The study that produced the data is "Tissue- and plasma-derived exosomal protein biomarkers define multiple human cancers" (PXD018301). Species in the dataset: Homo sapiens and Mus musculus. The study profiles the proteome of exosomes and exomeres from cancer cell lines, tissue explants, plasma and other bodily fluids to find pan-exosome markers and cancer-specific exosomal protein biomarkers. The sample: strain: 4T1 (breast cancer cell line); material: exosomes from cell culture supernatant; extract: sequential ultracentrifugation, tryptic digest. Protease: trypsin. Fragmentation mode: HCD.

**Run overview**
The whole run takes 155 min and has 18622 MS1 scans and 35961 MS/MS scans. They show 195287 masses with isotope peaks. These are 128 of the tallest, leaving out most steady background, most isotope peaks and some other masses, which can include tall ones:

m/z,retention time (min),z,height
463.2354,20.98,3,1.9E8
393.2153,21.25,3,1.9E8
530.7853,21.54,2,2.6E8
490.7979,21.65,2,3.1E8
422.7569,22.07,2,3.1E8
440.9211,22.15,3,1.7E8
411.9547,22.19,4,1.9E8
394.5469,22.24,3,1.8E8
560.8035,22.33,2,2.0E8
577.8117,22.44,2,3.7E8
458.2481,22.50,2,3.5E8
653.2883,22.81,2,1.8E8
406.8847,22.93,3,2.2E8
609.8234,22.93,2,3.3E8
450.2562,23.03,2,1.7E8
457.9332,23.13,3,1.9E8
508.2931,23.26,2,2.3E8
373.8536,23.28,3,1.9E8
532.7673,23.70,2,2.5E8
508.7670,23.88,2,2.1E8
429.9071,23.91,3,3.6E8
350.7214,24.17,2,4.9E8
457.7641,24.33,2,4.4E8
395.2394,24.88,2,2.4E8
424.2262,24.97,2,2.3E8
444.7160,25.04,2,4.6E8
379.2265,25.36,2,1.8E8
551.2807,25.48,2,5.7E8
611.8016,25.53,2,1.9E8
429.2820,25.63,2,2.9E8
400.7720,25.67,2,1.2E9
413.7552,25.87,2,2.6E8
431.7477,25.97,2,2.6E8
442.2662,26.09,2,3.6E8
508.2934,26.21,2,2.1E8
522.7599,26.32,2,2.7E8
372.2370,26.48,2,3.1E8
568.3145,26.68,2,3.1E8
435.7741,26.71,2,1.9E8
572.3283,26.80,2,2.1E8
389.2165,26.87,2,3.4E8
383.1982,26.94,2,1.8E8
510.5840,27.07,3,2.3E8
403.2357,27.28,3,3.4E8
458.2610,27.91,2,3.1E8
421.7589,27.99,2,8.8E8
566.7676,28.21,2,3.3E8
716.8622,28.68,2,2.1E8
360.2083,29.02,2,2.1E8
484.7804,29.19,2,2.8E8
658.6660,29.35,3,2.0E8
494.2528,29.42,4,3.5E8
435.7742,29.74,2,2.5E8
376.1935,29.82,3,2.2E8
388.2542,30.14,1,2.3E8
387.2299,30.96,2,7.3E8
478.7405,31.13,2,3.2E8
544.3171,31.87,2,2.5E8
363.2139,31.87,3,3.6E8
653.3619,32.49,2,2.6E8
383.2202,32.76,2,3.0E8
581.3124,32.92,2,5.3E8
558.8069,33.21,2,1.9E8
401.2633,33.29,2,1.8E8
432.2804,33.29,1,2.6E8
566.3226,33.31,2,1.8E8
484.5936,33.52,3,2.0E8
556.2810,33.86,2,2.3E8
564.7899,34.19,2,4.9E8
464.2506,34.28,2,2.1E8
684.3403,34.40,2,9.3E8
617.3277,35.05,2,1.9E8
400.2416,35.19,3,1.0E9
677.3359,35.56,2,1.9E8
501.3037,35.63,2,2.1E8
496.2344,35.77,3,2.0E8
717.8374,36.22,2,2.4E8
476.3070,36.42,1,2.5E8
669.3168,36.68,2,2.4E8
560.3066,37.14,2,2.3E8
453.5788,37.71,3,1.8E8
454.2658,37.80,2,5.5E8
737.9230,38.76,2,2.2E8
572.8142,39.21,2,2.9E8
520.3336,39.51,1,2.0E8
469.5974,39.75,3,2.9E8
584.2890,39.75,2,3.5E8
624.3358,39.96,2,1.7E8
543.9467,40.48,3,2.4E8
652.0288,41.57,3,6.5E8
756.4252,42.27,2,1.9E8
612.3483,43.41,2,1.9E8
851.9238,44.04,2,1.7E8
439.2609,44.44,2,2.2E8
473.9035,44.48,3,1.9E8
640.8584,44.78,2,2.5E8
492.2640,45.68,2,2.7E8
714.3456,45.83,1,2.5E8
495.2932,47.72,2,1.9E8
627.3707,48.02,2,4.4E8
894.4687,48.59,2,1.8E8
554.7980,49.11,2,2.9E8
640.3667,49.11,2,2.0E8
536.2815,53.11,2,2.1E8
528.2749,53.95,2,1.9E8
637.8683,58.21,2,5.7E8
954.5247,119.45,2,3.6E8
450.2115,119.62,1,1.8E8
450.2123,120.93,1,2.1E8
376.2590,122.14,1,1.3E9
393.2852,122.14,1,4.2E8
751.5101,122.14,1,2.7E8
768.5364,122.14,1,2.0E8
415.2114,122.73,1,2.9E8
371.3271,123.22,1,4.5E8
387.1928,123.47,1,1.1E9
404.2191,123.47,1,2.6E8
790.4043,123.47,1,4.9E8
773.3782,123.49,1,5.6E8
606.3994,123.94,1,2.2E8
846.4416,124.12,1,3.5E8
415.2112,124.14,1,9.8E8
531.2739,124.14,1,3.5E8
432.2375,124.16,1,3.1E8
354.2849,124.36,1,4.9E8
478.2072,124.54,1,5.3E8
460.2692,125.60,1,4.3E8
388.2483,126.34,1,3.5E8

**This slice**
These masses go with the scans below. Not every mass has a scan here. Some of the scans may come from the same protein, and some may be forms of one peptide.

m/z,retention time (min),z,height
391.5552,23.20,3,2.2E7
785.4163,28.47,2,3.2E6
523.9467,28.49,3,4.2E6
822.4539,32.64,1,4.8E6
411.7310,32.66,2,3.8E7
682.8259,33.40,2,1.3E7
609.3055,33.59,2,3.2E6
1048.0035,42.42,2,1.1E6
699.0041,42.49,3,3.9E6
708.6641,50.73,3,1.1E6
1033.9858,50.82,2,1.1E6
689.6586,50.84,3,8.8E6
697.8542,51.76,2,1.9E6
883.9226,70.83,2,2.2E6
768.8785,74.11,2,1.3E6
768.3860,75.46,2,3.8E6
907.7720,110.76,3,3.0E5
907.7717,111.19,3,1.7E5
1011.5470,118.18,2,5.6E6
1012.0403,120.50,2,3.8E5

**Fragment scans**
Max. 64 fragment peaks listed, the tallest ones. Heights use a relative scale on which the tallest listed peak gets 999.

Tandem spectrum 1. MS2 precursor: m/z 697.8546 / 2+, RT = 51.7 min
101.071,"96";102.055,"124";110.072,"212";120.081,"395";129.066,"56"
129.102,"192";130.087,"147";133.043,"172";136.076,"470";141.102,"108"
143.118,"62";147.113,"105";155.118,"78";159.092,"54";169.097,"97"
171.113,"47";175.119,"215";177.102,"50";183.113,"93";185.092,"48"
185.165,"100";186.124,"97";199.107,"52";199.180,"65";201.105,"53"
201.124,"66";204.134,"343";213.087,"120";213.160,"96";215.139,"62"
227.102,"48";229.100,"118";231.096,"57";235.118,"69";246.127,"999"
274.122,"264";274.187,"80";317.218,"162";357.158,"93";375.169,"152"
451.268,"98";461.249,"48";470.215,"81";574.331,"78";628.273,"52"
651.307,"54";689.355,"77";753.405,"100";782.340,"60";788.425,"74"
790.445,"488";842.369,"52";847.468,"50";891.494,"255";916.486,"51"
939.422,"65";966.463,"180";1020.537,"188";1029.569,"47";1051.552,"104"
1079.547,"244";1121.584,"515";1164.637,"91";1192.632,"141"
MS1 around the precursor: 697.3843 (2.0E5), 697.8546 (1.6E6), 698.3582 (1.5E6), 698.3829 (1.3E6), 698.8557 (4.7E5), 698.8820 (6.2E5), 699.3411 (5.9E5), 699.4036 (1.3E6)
Candidates, best first: {"C[Carbamidomethyl]LTETPIEYLR": "99%"}
Fragment matches:
| m/z | ion |
|---|---|
| 175.119 | y1 |
| 451.268 | y3 |
| 790.445 | y6 |
| 891.494 | y7 |
| 1020.537 | y8 |
| 1121.584 | y9 |
| 274.122 | b2 |
| 375.169 | b3 |
| 357.158 | b3-H2O |
| 133.043 | a1 |
| 246.127 | a2 |
| 171.113 | internal TP-CO |
| 199.107 | internal TP |
| 213.087 | internal TE-H2O |
| 215.139 | internal LT |
| 231.096 | internal TE |
| 102.055 | immonium E |
| 136.076 | immonium Y |

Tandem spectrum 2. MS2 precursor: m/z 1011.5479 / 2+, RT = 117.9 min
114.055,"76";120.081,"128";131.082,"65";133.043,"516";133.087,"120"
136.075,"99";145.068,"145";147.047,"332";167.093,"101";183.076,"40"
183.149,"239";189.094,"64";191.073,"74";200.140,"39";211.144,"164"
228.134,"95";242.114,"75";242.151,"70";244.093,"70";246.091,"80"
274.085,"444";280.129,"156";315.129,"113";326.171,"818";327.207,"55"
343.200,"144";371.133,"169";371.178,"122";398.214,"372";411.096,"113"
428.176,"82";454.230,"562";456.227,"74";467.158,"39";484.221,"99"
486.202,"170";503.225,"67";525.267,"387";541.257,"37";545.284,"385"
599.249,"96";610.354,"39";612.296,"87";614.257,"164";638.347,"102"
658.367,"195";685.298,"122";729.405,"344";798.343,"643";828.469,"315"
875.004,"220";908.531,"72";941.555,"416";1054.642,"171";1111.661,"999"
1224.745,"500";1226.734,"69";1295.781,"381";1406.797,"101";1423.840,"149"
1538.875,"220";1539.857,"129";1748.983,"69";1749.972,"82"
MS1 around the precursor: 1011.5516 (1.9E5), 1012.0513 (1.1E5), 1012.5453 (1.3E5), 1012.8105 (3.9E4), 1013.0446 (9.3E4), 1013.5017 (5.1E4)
Candidates, best first: {"YTGYGNAAGLLAARGLLAGGR": "60%"}
Fragment matches:
| m/z | ion |
|---|---|
| 941.555 | y10 |
| 1054.642 | y11 |
| 1224.745 | y13 |
| 1295.781 | y14 |
| 798.343 | b8 |
| 136.075 | immonium Y |

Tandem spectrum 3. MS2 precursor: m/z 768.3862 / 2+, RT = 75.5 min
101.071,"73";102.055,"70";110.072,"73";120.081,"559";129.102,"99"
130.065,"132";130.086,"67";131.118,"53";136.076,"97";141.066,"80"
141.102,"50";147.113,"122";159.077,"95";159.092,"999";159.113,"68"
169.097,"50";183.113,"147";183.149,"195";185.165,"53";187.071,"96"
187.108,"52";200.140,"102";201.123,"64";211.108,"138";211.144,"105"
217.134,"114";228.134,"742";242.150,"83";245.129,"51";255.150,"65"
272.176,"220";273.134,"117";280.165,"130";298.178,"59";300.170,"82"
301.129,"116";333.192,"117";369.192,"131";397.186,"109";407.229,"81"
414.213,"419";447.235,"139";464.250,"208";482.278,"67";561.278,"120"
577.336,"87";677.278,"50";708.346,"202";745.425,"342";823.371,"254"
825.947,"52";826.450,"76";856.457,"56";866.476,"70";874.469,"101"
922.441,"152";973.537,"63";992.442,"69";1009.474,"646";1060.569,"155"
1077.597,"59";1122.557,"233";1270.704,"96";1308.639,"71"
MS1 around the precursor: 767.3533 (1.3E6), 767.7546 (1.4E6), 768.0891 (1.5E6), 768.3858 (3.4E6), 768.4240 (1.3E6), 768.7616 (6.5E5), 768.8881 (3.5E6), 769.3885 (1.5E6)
Candidates, best first: {"LNWLSVDFNNWK": "99%"}
Fragment matches:
| m/z | ion |
|---|---|
| 147.113 | y1 |
| 333.192 | y2 |
| 447.235 | y3 |
| 561.278 | y4 |
| 708.346 | y5 |
| 823.371 | y6 |
| 922.441 | y7 |
| 1009.474 | y8 |
| 1122.557 | y9 |
| 1308.639 | y10 |
| 228.134 | b2 |
| 414.213 | b3 |
| 129.102 | y1-H2O |
| 130.086 | y1-NH3 |
| 992.442 | y8-NH3 |
| 211.108 | b2-NH3 |
| 397.186 | b3-NH3 |
| 200.140 | a2 |
| 159.113 | internal SV-CO |
| 169.097 | internal SV-H2O |
| 183.113 | internal LS-H2O |
| 187.108 | internal SV |
| 201.123 | internal LS |
| 272.176 | internal WL-CO |
| 273.134 | internal NW-CO |
| 300.170 | internal WL |
| 301.129 | internal NW |
| 120.081 | immonium F |
| 159.092 | immonium W |

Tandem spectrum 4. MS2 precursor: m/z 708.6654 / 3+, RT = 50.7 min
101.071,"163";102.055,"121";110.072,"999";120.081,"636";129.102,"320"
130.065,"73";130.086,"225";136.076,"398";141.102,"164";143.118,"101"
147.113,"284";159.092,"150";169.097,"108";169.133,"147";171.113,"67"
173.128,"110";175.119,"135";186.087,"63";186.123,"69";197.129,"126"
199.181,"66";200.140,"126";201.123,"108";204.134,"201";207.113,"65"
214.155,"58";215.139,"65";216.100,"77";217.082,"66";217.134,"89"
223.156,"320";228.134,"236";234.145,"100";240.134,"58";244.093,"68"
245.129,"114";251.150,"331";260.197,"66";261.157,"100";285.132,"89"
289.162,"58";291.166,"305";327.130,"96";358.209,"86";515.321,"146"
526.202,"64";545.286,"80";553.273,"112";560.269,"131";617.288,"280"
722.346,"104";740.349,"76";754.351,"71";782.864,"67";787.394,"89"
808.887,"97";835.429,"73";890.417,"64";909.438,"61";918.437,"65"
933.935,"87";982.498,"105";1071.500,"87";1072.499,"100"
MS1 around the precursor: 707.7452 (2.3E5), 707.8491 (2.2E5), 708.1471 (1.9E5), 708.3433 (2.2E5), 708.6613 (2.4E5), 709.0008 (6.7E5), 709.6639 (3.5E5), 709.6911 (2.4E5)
Candidates, best first: {"HLNEIDLFH[Carbamidomethyl]C[Carbamidomethyl]IDPNDSK": "20%", "HLNEIDLFHC[Carbamidomethyl]IDPND[Carbamidomethyl]SK": "10%", "HLNEIDLFHC[Carbamidomethyl]ID[Carbamidomethyl]PNDSK": "10%"}
Fragment matches for the leading candidate:
| m/z | ion |
|---|---|
| 147.113 | y1 |
| 234.145 | y2 |
| 560.269 | y5 |
| 251.150 | b2 |
| 722.346 | b6 |
| 835.429 | b7 |
| 982.498 | b8 |
| 782.864 | b12++ |
| 129.102 | y1-H2O |
| 130.086 | y1-NH3 |
| 223.156 | a2 |
| 327.130 | internal DPN |
| 102.055 | immonium E |
| 110.072 | immonium H |
| 120.081 | immonium F |

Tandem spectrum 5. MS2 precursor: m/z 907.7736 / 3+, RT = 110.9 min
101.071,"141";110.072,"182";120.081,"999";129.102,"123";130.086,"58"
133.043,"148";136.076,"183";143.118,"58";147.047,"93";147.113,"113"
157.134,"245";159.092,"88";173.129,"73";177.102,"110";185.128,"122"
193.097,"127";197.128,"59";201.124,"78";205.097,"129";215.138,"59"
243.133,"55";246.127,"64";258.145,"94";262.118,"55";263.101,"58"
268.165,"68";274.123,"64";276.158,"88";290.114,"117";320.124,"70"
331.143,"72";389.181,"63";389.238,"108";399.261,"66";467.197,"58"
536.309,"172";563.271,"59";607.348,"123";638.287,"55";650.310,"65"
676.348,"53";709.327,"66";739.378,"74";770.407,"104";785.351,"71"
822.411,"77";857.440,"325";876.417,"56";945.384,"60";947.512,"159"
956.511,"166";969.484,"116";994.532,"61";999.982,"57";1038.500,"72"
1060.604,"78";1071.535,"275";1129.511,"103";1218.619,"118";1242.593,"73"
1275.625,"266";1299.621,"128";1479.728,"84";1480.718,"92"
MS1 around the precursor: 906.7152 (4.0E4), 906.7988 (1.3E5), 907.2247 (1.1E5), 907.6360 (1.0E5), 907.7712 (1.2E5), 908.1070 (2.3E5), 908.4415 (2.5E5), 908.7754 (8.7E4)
Candidates, best first: {"AIN[Deamidated]GQHSLFC[Carbamidomethyl]LGFGFDVSYAFLEK": "90%"}
Fragment matches:
| m/z | ion |
|---|---|
| 147.113 | y1 |
| 276.158 | y2 |
| 389.238 | y3 |
| 536.309 | y4 |
| 607.348 | y5 |
| 770.407 | y6 |
| 857.440 | y7 |
| 956.511 | y8 |
| 1071.535 | y9 |
| 1275.625 | y11 |
| 1479.728 | y13 |
| 185.128 | b2 |
| 709.327 | b7 |
| 822.411 | b8 |
| 969.484 | b9 |
| 1129.511 | b10 |
| 1242.593 | b11 |
| 1299.621 | b12 |
| 650.310 | b12++ |
| 129.102 | y1-H2O |
| 130.086 | y1-NH3 |
| 258.145 | y2-H2O |
| 157.134 | a2 |
| 173.129 | internal SL-CO |
| 177.102 | internal GF-CO |
| 201.124 | internal SL |
| 205.097 | internal GF |
| 215.138 | internal LE-CO |
| 243.133 | internal LE |
| 246.127 | internal C[Carbamidomethyl]L-CO |
| 262.118 | internal GFG |
| 263.101 | internal FD |
| 274.123 | internal C[Carbamidomethyl]L |
| 320.124 | internal GFD |
| 331.143 | internal C[Carbamidomethyl]LG |
| 101.071 | immonium Q |
| 110.072 | immonium H |
| 120.081 | immonium F |
| 133.043 | immonium C(cam) |
| 136.076 | immonium Y |

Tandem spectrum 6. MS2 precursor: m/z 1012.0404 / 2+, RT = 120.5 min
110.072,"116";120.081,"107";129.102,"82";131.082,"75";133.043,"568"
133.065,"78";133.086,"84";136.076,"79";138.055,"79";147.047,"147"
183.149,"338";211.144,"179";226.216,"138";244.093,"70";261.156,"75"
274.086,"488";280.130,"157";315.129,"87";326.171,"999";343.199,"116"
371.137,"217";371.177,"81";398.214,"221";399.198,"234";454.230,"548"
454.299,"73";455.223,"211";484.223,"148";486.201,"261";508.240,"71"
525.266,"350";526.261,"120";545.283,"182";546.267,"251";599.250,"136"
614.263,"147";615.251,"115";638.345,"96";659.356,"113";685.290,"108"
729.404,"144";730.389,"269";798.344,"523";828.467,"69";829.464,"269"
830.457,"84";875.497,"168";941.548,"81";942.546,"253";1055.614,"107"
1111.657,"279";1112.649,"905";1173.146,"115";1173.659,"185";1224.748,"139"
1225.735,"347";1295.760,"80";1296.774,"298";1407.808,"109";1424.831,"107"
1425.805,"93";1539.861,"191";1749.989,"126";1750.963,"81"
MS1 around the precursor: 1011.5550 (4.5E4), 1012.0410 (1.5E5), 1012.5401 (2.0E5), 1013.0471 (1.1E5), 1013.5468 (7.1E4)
Candidates, best first: none found

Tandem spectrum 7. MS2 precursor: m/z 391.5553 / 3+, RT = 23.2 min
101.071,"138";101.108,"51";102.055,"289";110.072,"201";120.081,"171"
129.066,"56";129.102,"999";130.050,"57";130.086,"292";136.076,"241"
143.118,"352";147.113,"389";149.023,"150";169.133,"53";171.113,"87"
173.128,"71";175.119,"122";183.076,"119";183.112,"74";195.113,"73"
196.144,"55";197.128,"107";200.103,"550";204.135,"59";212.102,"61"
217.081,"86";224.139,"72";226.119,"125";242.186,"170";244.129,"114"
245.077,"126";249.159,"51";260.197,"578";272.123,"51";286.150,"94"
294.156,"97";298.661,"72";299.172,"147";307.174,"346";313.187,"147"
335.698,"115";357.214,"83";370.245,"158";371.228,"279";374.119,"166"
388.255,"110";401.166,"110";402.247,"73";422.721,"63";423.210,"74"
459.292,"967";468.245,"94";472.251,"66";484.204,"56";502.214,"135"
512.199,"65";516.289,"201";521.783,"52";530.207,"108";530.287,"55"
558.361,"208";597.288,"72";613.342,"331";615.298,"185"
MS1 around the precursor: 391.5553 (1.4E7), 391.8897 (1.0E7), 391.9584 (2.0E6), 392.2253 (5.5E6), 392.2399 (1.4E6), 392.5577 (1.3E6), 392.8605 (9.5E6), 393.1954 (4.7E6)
Candidates, best first: {"KELDEQVALK": "65%"}
Fragment matches:
| m/z | ion |
|---|---|
| 147.113 | y1 |
| 260.197 | y2 |
| 558.361 | y5 |
| 371.228 | b3 |
| 615.298 | b5 |
| 129.102 | y1-H2O |
| 130.086 | y1-NH3 |
| 242.186 | y2-H2O |
| 468.245 | b4-H2O |
| 597.288 | b5-H2O |
| 101.108 | a1 |
| 299.172 | internal QVA |
| 101.071 | immonium Q |
| 102.055 | immonium E |

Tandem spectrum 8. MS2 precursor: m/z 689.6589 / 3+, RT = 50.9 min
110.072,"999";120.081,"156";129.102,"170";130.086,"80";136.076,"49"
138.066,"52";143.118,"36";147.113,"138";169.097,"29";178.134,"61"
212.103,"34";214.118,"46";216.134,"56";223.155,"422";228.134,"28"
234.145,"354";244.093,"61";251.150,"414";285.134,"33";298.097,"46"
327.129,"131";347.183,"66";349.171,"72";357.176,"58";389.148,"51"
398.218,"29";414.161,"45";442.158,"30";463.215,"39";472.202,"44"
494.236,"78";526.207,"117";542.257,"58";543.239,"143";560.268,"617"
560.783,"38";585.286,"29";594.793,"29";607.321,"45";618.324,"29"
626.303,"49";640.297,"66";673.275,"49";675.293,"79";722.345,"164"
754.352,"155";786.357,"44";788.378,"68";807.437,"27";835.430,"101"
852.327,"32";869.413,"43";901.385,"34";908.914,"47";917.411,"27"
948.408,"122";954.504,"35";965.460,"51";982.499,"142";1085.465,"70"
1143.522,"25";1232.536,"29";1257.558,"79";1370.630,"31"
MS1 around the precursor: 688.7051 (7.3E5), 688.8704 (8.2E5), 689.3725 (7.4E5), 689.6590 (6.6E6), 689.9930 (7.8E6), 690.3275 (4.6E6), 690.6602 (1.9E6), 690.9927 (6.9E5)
Candidates, best first: {"HLNEIDLFHC[Carbamidomethyl]IDPNDSK": "99%"}
Fragment matches:
| m/z | ion |
|---|---|
| 147.113 | y1 |
| 234.145 | y2 |
| 349.171 | y3 |
| 463.215 | y4 |
| 560.268 | y5 |
| 675.293 | y6 |
| 788.378 | y7 |
| 948.408 | y8 |
| 1085.465 | y9 |
| 543.239 | y9++ |
| 1232.536 | y10 |
| 908.914 | y15++ |
| 965.460 | y16++ |
| 251.150 | b2 |
| 494.236 | b4 |
| 607.321 | b5 |
| 722.345 | b6 |
| 835.430 | b7 |
| 982.499 | b8 |
| 640.297 | b10++ |
| 754.352 | b12++ |
| 917.411 | b15++ |
| 129.102 | y1-H2O |
| 130.086 | y1-NH3 |
| 216.134 | y2-H2O |
| 542.257 | y5-H2O |
| 347.183 | b3-H2O |
| 223.155 | a2 |
| 807.437 | a7 |
| 954.504 | a8 |
| 212.103 | internal PN |
| 228.134 | internal LN |
| 244.093 | internal NE |
| 285.134 | internal FH |
| 298.097 | internal HC[Carbamidomethyl] |
| 327.129 | internal DPN |
| 357.176 | internal LNE |
| 389.148 | internal C[Carbamidomethyl]ID |
| 398.218 | internal LFH |
| 414.161 | internal PNDS |
| 442.158 | internal DPND |
| 472.202 | internal NEID |
| 526.207 | internal HC[Carbamidomethyl]ID |
| 110.072 | immonium H |
| 120.081 | immonium F |

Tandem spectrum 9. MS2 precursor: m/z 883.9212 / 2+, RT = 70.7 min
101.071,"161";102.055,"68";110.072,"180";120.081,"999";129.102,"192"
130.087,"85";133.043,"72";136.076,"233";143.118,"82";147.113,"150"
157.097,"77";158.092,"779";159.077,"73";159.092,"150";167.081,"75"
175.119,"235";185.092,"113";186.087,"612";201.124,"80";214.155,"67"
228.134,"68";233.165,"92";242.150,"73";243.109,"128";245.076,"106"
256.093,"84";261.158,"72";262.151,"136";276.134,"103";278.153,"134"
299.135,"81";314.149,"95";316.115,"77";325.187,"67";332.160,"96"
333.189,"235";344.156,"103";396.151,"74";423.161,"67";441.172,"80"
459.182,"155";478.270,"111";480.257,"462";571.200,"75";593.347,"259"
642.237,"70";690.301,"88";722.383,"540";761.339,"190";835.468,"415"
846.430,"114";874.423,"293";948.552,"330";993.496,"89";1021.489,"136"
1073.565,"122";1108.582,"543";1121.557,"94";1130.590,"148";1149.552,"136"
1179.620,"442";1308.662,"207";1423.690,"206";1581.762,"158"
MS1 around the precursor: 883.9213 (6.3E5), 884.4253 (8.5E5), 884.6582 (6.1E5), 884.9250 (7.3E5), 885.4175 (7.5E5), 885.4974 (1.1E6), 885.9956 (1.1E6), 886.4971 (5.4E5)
Candidates, best first: {"[Carbamidomethyl]-GAGTDEAC[Carbamidomethyl]LIEIFASR": "60%"}
Fragment matches:
| m/z | ion |
|---|---|
| 175.119 | y1 |
| 262.151 | y2 |
| 333.189 | y3 |
| 480.257 | y4 |
| 593.347 | y5 |
| 722.383 | y6 |
| 835.468 | y7 |
| 948.552 | y8 |
| 1108.582 | y9 |
| 1179.620 | y10 |
| 1308.662 | y11 |
| 1423.690 | y12 |
| 1581.762 | y14 |
| 186.087 | b2 |
| 243.109 | b3 |
| 344.156 | b4 |
| 459.182 | b5 |
| 441.172 | b5-H2O |
| 158.092 | a2 |
| 159.077 | internal GT |
| 233.165 | internal IF-CO |
| 245.076 | internal DE |
| 261.158 | internal IF |
| 316.115 | internal DEA |
| 102.055 | immonium E |
| 120.081 | immonium F |
| 133.043 | immonium C(cam) |

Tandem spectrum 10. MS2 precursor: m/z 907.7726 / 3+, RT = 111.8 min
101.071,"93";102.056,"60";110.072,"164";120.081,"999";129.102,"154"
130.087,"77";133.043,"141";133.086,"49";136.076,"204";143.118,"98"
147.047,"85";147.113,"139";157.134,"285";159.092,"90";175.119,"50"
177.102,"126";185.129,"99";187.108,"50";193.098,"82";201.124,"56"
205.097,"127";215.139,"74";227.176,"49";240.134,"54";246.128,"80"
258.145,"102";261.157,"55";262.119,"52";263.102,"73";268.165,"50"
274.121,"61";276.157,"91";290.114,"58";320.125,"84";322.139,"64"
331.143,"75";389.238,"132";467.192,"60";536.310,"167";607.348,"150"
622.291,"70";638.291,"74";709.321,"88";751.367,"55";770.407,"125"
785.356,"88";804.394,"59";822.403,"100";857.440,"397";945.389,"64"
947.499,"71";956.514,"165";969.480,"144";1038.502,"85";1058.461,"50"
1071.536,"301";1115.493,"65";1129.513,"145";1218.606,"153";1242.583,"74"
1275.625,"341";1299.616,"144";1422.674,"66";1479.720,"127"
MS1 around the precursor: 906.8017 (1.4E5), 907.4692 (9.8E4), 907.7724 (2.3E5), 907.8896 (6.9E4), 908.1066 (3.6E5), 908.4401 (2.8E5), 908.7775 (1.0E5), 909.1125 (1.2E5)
The same precursor as scan 5. The peaks in common include scan 5's y4, y5, y6, y7, y8, y9, y11 and y13.
Candidates, best first: {"AIN[Deamidated]GQHSLFC[Carbamidomethyl]LGFGFDVSYAFLEK": "95%"}
Fragment matches:
| m/z | ion |
|---|---|
| 147.113 | y1 |
| 276.157 | y2 |
| 389.238 | y3 |
| 536.310 | y4 |
| 607.348 | y5 |
| 770.407 | y6 |
| 857.440 | y7 |
| 956.514 | y8 |
| 1071.536 | y9 |
| 1218.606 | y10 |
| 1275.625 | y11 |
| 1422.674 | y12 |
| 1479.720 | y13 |
| 185.129 | b2 |
| 622.291 | b6 |
| 709.321 | b7 |
| 822.403 | b8 |
| 969.480 | b9 |
| 1129.513 | b10 |
| 1242.583 | b11 |
| 1299.616 | b12 |
| 129.102 | y1-H2O |
| 130.087 | y1-NH3 |
| 258.145 | y2-H2O |
| 804.394 | b8-H2O |
| 157.134 | a2 |
| 177.102 | internal GF-CO |
| 187.108 | internal VS |
| 201.124 | internal SL |
| 205.097 | internal GF |
| 246.128 | internal C[Carbamidomethyl]L-CO |
| 261.157 | internal LF |
| 262.119 | internal GFG |
| 263.102 | internal FD |
| 274.121 | internal C[Carbamidomethyl]L |
| 320.125 | internal GFD |
| 322.139 | internal SYA |
| 331.143 | internal C[Carbamidomethyl]LG |
| 467.192 | internal FGFD |
| 101.071 | immonium Q |
| 102.056 | immonium E |
| 110.072 | immonium H |
| 120.081 | immonium F |
| 133.043 | immonium C(cam) |
| 136.076 | immonium Y |

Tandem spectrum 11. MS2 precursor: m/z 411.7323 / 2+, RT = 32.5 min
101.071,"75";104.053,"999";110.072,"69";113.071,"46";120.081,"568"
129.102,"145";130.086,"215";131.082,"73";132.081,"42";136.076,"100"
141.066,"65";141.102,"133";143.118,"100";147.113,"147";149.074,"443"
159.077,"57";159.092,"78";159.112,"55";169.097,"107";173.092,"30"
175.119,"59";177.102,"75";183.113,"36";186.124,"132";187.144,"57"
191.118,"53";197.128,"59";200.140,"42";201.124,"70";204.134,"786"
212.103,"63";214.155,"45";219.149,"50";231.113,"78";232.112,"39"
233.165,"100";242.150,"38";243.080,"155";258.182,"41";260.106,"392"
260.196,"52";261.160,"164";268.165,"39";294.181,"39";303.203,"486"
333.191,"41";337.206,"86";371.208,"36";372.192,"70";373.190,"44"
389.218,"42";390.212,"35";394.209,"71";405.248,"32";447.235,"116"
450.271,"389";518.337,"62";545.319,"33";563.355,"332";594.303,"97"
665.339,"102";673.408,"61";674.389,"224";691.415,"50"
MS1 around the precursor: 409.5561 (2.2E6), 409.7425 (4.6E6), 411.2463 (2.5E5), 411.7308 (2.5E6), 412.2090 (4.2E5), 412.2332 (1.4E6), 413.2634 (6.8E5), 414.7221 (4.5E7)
Candidates, best first: {"C[Carbamidomethyl]VIVFGK": "90%"}
Fragment matches:
| m/z | ion |
|---|---|
| 147.113 | y1 |
| 204.134 | y2 |
| 450.271 | y4 |
| 563.355 | y5 |
| 260.106 | b2 |
| 373.190 | b3 |
| 129.102 | y1-H2O |
| 130.086 | y1-NH3 |
| 186.124 | y2-H2O |
| 232.112 | a2 |
| 120.081 | immonium F |
Likely co-fragmented peptide: GTAFGGWK (2+, m/z 412.21): b2 159.077, y2 333.191, y3 390.212, y4 447.235, y5 594.303, y6 665.339

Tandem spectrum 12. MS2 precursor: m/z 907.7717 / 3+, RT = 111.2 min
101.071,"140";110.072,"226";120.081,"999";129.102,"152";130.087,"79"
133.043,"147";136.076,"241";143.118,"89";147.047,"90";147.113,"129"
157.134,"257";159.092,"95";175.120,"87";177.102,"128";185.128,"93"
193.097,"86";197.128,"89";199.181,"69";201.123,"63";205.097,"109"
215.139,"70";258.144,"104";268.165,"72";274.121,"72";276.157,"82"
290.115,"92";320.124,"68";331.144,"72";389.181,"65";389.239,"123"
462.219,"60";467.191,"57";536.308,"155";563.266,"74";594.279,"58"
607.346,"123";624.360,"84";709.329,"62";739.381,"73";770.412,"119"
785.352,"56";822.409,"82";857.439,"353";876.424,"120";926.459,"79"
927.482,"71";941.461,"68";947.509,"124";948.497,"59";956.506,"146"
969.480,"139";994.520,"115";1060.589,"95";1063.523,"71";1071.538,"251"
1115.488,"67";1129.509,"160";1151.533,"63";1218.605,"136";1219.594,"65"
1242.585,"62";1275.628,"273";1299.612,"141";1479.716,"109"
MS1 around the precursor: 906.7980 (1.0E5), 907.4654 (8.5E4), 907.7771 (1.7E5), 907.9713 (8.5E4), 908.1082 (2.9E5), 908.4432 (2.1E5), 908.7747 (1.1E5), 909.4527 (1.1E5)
The same precursor as scan 10. Recurring here: scan 10's y5, y6, y7, y8, y9, y10, y11 and y13.
Candidates, best first: {"AIN[Deamidated]GQHSLFC[Carbamidomethyl]LGFGFDVSYAFLEK": "95%"}
Fragment matches:
| m/z | ion |
|---|---|
| 147.113 | y1 |
| 276.157 | y2 |
| 389.239 | y3 |
| 536.308 | y4 |
| 607.346 | y5 |
| 770.412 | y6 |
| 857.439 | y7 |
| 956.506 | y8 |
| 1071.538 | y9 |
| 1218.605 | y10 |
| 1275.628 | y11 |
| 1479.716 | y13 |
| 185.128 | b2 |
| 709.329 | b7 |
| 822.409 | b8 |
| 969.480 | b9 |
| 1129.509 | b10 |
| 1242.585 | b11 |
| 1299.612 | b12 |
| 129.102 | y1-H2O |
| 130.087 | y1-NH3 |
| 258.144 | y2-H2O |
| 157.134 | a2 |
| 177.102 | internal GF-CO |
| 201.123 | internal SL |
| 205.097 | internal GF |
| 274.121 | internal C[Carbamidomethyl]L |
| 320.124 | internal GFD |
| 331.144 | internal C[Carbamidomethyl]LG |
| 467.191 | internal FGFD |
| 101.071 | immonium Q |
| 110.072 | immonium H |
| 120.081 | immonium F |
| 133.043 | immonium C(cam) |
| 136.076 | immonium Y |

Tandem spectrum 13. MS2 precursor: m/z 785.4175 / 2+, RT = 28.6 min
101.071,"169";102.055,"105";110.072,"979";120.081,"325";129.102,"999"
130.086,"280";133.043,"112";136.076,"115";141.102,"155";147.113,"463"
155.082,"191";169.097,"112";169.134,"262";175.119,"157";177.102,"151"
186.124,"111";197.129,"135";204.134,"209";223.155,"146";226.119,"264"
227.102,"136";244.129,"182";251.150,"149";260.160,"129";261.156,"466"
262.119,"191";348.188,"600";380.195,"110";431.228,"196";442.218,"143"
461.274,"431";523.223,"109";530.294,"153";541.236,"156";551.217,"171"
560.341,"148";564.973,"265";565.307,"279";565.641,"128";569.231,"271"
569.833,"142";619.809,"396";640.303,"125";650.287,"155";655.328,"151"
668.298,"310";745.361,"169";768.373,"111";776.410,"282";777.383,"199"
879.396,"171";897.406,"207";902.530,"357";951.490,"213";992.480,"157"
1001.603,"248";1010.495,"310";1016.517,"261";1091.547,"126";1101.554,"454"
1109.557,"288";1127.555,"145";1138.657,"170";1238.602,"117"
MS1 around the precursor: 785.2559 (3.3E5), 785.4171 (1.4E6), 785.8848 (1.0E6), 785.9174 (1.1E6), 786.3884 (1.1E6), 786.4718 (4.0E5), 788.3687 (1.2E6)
Candidates, best first: {"ESSQHVTQLVLSNK": "99%"}
Fragment matches:
| m/z | ion |
|---|---|
| 147.113 | y1 |
| 261.156 | y2 |
| 348.188 | y3 |
| 461.274 | y4 |
| 560.341 | y5 |
| 902.530 | y8 |
| 1001.603 | y9 |
| 1138.657 | y10 |
| 569.833 | y10++ |
| 569.231 | b5 |
| 668.298 | b6 |
| 897.406 | b8 |
| 1010.495 | b9 |
| 1109.557 | b10 |
| 129.102 | y1-H2O |
| 130.086 | y1-NH3 |
| 244.129 | y2-NH3 |
| 551.217 | b5-H2O |
| 650.287 | b6-H2O |
| 879.396 | b8-H2O |
| 992.480 | b9-H2O |
| 1091.547 | b10-H2O |
| 102.055 | a1 |
| 541.236 | a5 |
| 640.303 | a6 |
| 776.410 | prec-H2O++ |
| 101.071 | immonium Q |
| 110.072 | immonium H |

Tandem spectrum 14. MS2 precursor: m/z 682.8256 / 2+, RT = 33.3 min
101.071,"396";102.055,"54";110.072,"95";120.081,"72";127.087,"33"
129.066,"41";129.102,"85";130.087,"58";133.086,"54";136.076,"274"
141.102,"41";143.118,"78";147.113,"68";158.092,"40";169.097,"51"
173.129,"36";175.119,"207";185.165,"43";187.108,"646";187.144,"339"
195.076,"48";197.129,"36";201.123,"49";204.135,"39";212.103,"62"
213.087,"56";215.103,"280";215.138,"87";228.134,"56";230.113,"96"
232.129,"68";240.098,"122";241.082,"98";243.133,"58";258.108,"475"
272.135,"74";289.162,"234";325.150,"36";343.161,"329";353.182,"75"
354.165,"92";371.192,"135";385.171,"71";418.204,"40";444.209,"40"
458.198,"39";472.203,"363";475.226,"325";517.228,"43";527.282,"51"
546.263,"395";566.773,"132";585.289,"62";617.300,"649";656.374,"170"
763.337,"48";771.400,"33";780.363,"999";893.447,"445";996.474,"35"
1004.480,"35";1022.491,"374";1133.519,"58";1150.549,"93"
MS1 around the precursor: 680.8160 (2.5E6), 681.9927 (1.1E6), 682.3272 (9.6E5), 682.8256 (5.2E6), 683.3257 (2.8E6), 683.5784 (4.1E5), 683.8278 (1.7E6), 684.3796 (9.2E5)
Candidates, best first: {"DVQELYAAGENR": "99%"}
Fragment matches:
| m/z | ion |
|---|---|
| 175.119 | y1 |
| 289.162 | y2 |
| 418.204 | y3 |
| 475.226 | y4 |
| 546.263 | y5 |
| 617.300 | y6 |
| 780.363 | y7 |
| 893.447 | y8 |
| 1022.491 | y9 |
| 1150.549 | y10 |
| 215.103 | b2 |
| 343.161 | b3 |
| 472.203 | b4 |
| 585.289 | b5 |
| 158.092 | y1-NH3 |
| 272.135 | y2-NH3 |
| 458.198 | y4-NH3 |
| 763.337 | y7-NH3 |
| 1004.480 | y9-H2O |
| 1133.519 | y10-NH3 |
| 566.773 | y10-H2O++ |
| 325.150 | b3-H2O |
| 187.108 | a2 |
| 444.209 | a4 |
| 129.066 | internal AG |
| 215.138 | internal EL-CO |
| 228.134 | internal VQ |
| 230.113 | internal QE-CO |
| 240.098 | internal QE-H2O |
| 243.133 | internal EL |
| 258.108 | internal QE |
| 353.182 | internal QEL-H2O |
| 371.192 | internal QEL |
| 101.071 | immonium Q |
| 102.055 | immonium E |
| 136.076 | immonium Y |

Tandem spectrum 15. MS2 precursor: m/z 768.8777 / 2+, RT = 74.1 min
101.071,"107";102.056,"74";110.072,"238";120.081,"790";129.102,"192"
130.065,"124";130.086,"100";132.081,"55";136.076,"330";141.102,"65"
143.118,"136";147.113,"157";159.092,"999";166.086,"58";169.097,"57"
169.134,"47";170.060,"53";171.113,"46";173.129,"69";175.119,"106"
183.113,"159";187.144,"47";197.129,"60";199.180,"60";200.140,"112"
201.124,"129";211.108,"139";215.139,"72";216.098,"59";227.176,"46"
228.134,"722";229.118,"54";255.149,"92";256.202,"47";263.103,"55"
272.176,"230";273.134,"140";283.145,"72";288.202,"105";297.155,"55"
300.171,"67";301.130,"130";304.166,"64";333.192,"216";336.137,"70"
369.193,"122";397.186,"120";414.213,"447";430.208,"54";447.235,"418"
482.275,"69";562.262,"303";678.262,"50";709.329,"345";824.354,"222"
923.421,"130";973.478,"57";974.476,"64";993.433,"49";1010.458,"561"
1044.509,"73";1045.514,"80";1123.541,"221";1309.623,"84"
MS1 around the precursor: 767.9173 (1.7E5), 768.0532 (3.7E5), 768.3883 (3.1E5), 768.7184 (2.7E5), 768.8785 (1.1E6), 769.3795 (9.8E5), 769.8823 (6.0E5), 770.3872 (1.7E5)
Compared with scan 3, the neutral mass is about 0.98 Da heavier. Recurring here: scan 3's b2, b3, y1, y2 and y3. Shifted by that mass: scan 3's y4 to 562.262, y5 to 709.329, y6 to 824.354, y7 to 923.421, y8 to 1010.458.
Candidates, best first: {"LNWLSVDFN[Deamidated]NWK": "98%"}
Fragment matches:
| m/z | ion |
|---|---|
| 147.113 | y1 |
| 333.192 | y2 |
| 447.235 | y3 |
| 562.262 | y4 |
| 709.329 | y5 |
| 824.354 | y6 |
| 923.421 | y7 |
| 1010.458 | y8 |
| 1123.541 | y9 |
| 1309.623 | y10 |
| 228.134 | b2 |
| 414.213 | b3 |
| 129.102 | y1-H2O |
| 130.086 | y1-NH3 |
| 430.208 | y3-NH3 |
| 993.433 | y8-NH3 |
| 211.108 | b2-NH3 |
| 397.186 | b3-NH3 |
| 200.140 | a2 |
| 173.129 | internal LS-CO |
| 183.113 | internal LS-H2O |
| 201.124 | internal LS |
| 263.103 | internal DF |
| 272.176 | internal WL-CO |
| 273.134 | internal NW-CO |
| 300.171 | internal WL |
| 301.130 | internal NW |
| 120.081 | immonium F |
| 159.092 | immonium W |

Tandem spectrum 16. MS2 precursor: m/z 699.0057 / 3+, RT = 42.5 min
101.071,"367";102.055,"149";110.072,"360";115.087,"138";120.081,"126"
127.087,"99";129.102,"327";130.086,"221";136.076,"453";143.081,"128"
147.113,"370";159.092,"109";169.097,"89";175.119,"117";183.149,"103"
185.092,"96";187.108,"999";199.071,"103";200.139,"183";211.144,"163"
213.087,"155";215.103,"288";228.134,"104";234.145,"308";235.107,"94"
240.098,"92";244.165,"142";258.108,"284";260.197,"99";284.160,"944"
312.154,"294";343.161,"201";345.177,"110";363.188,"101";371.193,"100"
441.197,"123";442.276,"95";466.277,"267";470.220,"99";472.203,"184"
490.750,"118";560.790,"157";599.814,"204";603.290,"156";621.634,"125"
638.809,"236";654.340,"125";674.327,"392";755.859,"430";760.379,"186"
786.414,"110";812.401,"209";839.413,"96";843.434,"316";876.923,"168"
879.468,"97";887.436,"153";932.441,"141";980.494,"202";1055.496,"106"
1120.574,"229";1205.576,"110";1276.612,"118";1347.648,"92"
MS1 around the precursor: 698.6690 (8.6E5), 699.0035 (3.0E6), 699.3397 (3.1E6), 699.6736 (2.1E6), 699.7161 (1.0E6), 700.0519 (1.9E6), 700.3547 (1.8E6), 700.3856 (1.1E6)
Compared with scan 14, the neutral mass is about 730.36 Da heavier. Shared peaks include that scan's b2, b3 and b4. Moved by the same mass: that scan's y4 to 1205.576 (y11 here), y5 to 1276.612 (y12 here), y6 to 1347.648 (y13 here).
Candidates, best first: {"DVQELYAAGENRLGTDESK": "99%"}
Fragment matches:
| m/z | ion |
|---|---|
| 147.113 | y1 |
| 234.145 | y2 |
| 363.188 | y3 |
| 1205.576 | y11 |
| 603.290 | y11++ |
| 1276.612 | y12 |
| 638.809 | y12++ |
| 1347.648 | y13 |
| 674.327 | y13++ |
| 755.859 | y14++ |
| 812.401 | y15++ |
| 876.923 | y16++ |
| 215.103 | b2 |
| 343.161 | b3 |
| 472.203 | b4 |
| 129.102 | y1-H2O |
| 130.086 | y1-NH3 |
| 345.177 | y3-H2O |
| 932.441 | y17-NH3++ |
| 187.108 | a2 |
| 115.087 | internal AA-CO |
| 143.081 | internal AA |
| 200.139 | internal VQ-CO |
| 228.134 | internal VQ |
| 235.107 | internal YA |
| 240.098 | internal QE-H2O |
| 258.108 | internal QE |
| 371.193 | internal QEL |
| 101.071 | immonium Q |
| 102.055 | immonium E |
| 136.076 | immonium Y |

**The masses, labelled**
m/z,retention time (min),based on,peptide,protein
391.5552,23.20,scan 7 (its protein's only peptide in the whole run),KELDEQVALK (uncertain),"Ccdc66, if the peptide is right (rests on one peptide)"
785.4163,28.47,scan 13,ESSQHVTQLVLSNK,Has2
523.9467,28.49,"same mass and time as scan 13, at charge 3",ESSQHVTQLVLSNK,Has2
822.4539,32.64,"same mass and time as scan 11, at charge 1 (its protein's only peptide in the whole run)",C[Carbamidomethyl]VIVFGK,ZNF722 (rests on one peptide)
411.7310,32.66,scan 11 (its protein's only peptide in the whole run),C[Carbamidomethyl]VIVFGK,ZNF722 (rests on one peptide)
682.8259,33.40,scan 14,DVQELYAAGENR,Anxa11
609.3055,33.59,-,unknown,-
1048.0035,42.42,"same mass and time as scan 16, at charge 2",DVQELYAAGENRLGTDESK,Anxa11
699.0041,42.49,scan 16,DVQELYAAGENRLGTDESK,Anxa11
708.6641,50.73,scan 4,HLNEIDLFH[Carbamidomethyl]C[Carbamidomethyl]IDPNDSK (only a guess),"Ptges3, if the peptide is right"
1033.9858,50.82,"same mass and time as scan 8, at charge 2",HLNEIDLFHC[Carbamidomethyl]IDPNDSK,Ptges3
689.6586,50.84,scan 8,HLNEIDLFHC[Carbamidomethyl]IDPNDSK,Ptges3
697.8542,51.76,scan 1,C[Carbamidomethyl]LTETPIEYLR,Has2
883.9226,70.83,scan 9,[Carbamidomethyl]-GAGTDEAC[Carbamidomethyl]LIEIFASR (uncertain),"Anxa11, if the peptide is right"
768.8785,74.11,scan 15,LNWLSVDFN[Deamidated]NWK,Ptges3
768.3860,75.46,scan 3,LNWLSVDFNNWK,Ptges3
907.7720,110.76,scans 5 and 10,AIN[Deamidated]GQHSLFC[Carbamidomethyl]LGFGFDVSYAFLEK,"ITIH4 of Bos taurus, a contaminant"
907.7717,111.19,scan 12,AIN[Deamidated]GQHSLFC[Carbamidomethyl]LGFGFDVSYAFLEK,"ITIH4 of Bos taurus, a contaminant"
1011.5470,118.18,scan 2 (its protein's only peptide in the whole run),YTGYGNAAGLLAARGLLAGGR (uncertain),"Ric8b, if the peptide is right (rests on one peptide)"
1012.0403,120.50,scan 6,unknown,-

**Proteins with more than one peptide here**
- Scans 1 and 13: 2 peptides of Hyaluronan synthase 2 (Has2, P70312). These scans cover residues 166-179 and 336-346 of its 552 residues.
- Scans 3, 8 and 15: 2 peptides of Prostaglandin E synthase 3 (Ptges3, Q9R0Q7). These scans cover residues 49-65 and 96-107 of its 160 residues. Scan 4 may belong here too.
- Scans 14 and 16: 2 peptides of Annexin A11 (Anxa11, P97384). These scans cover residues 358-376 of its 503 residues. Scan 9 may belong here too.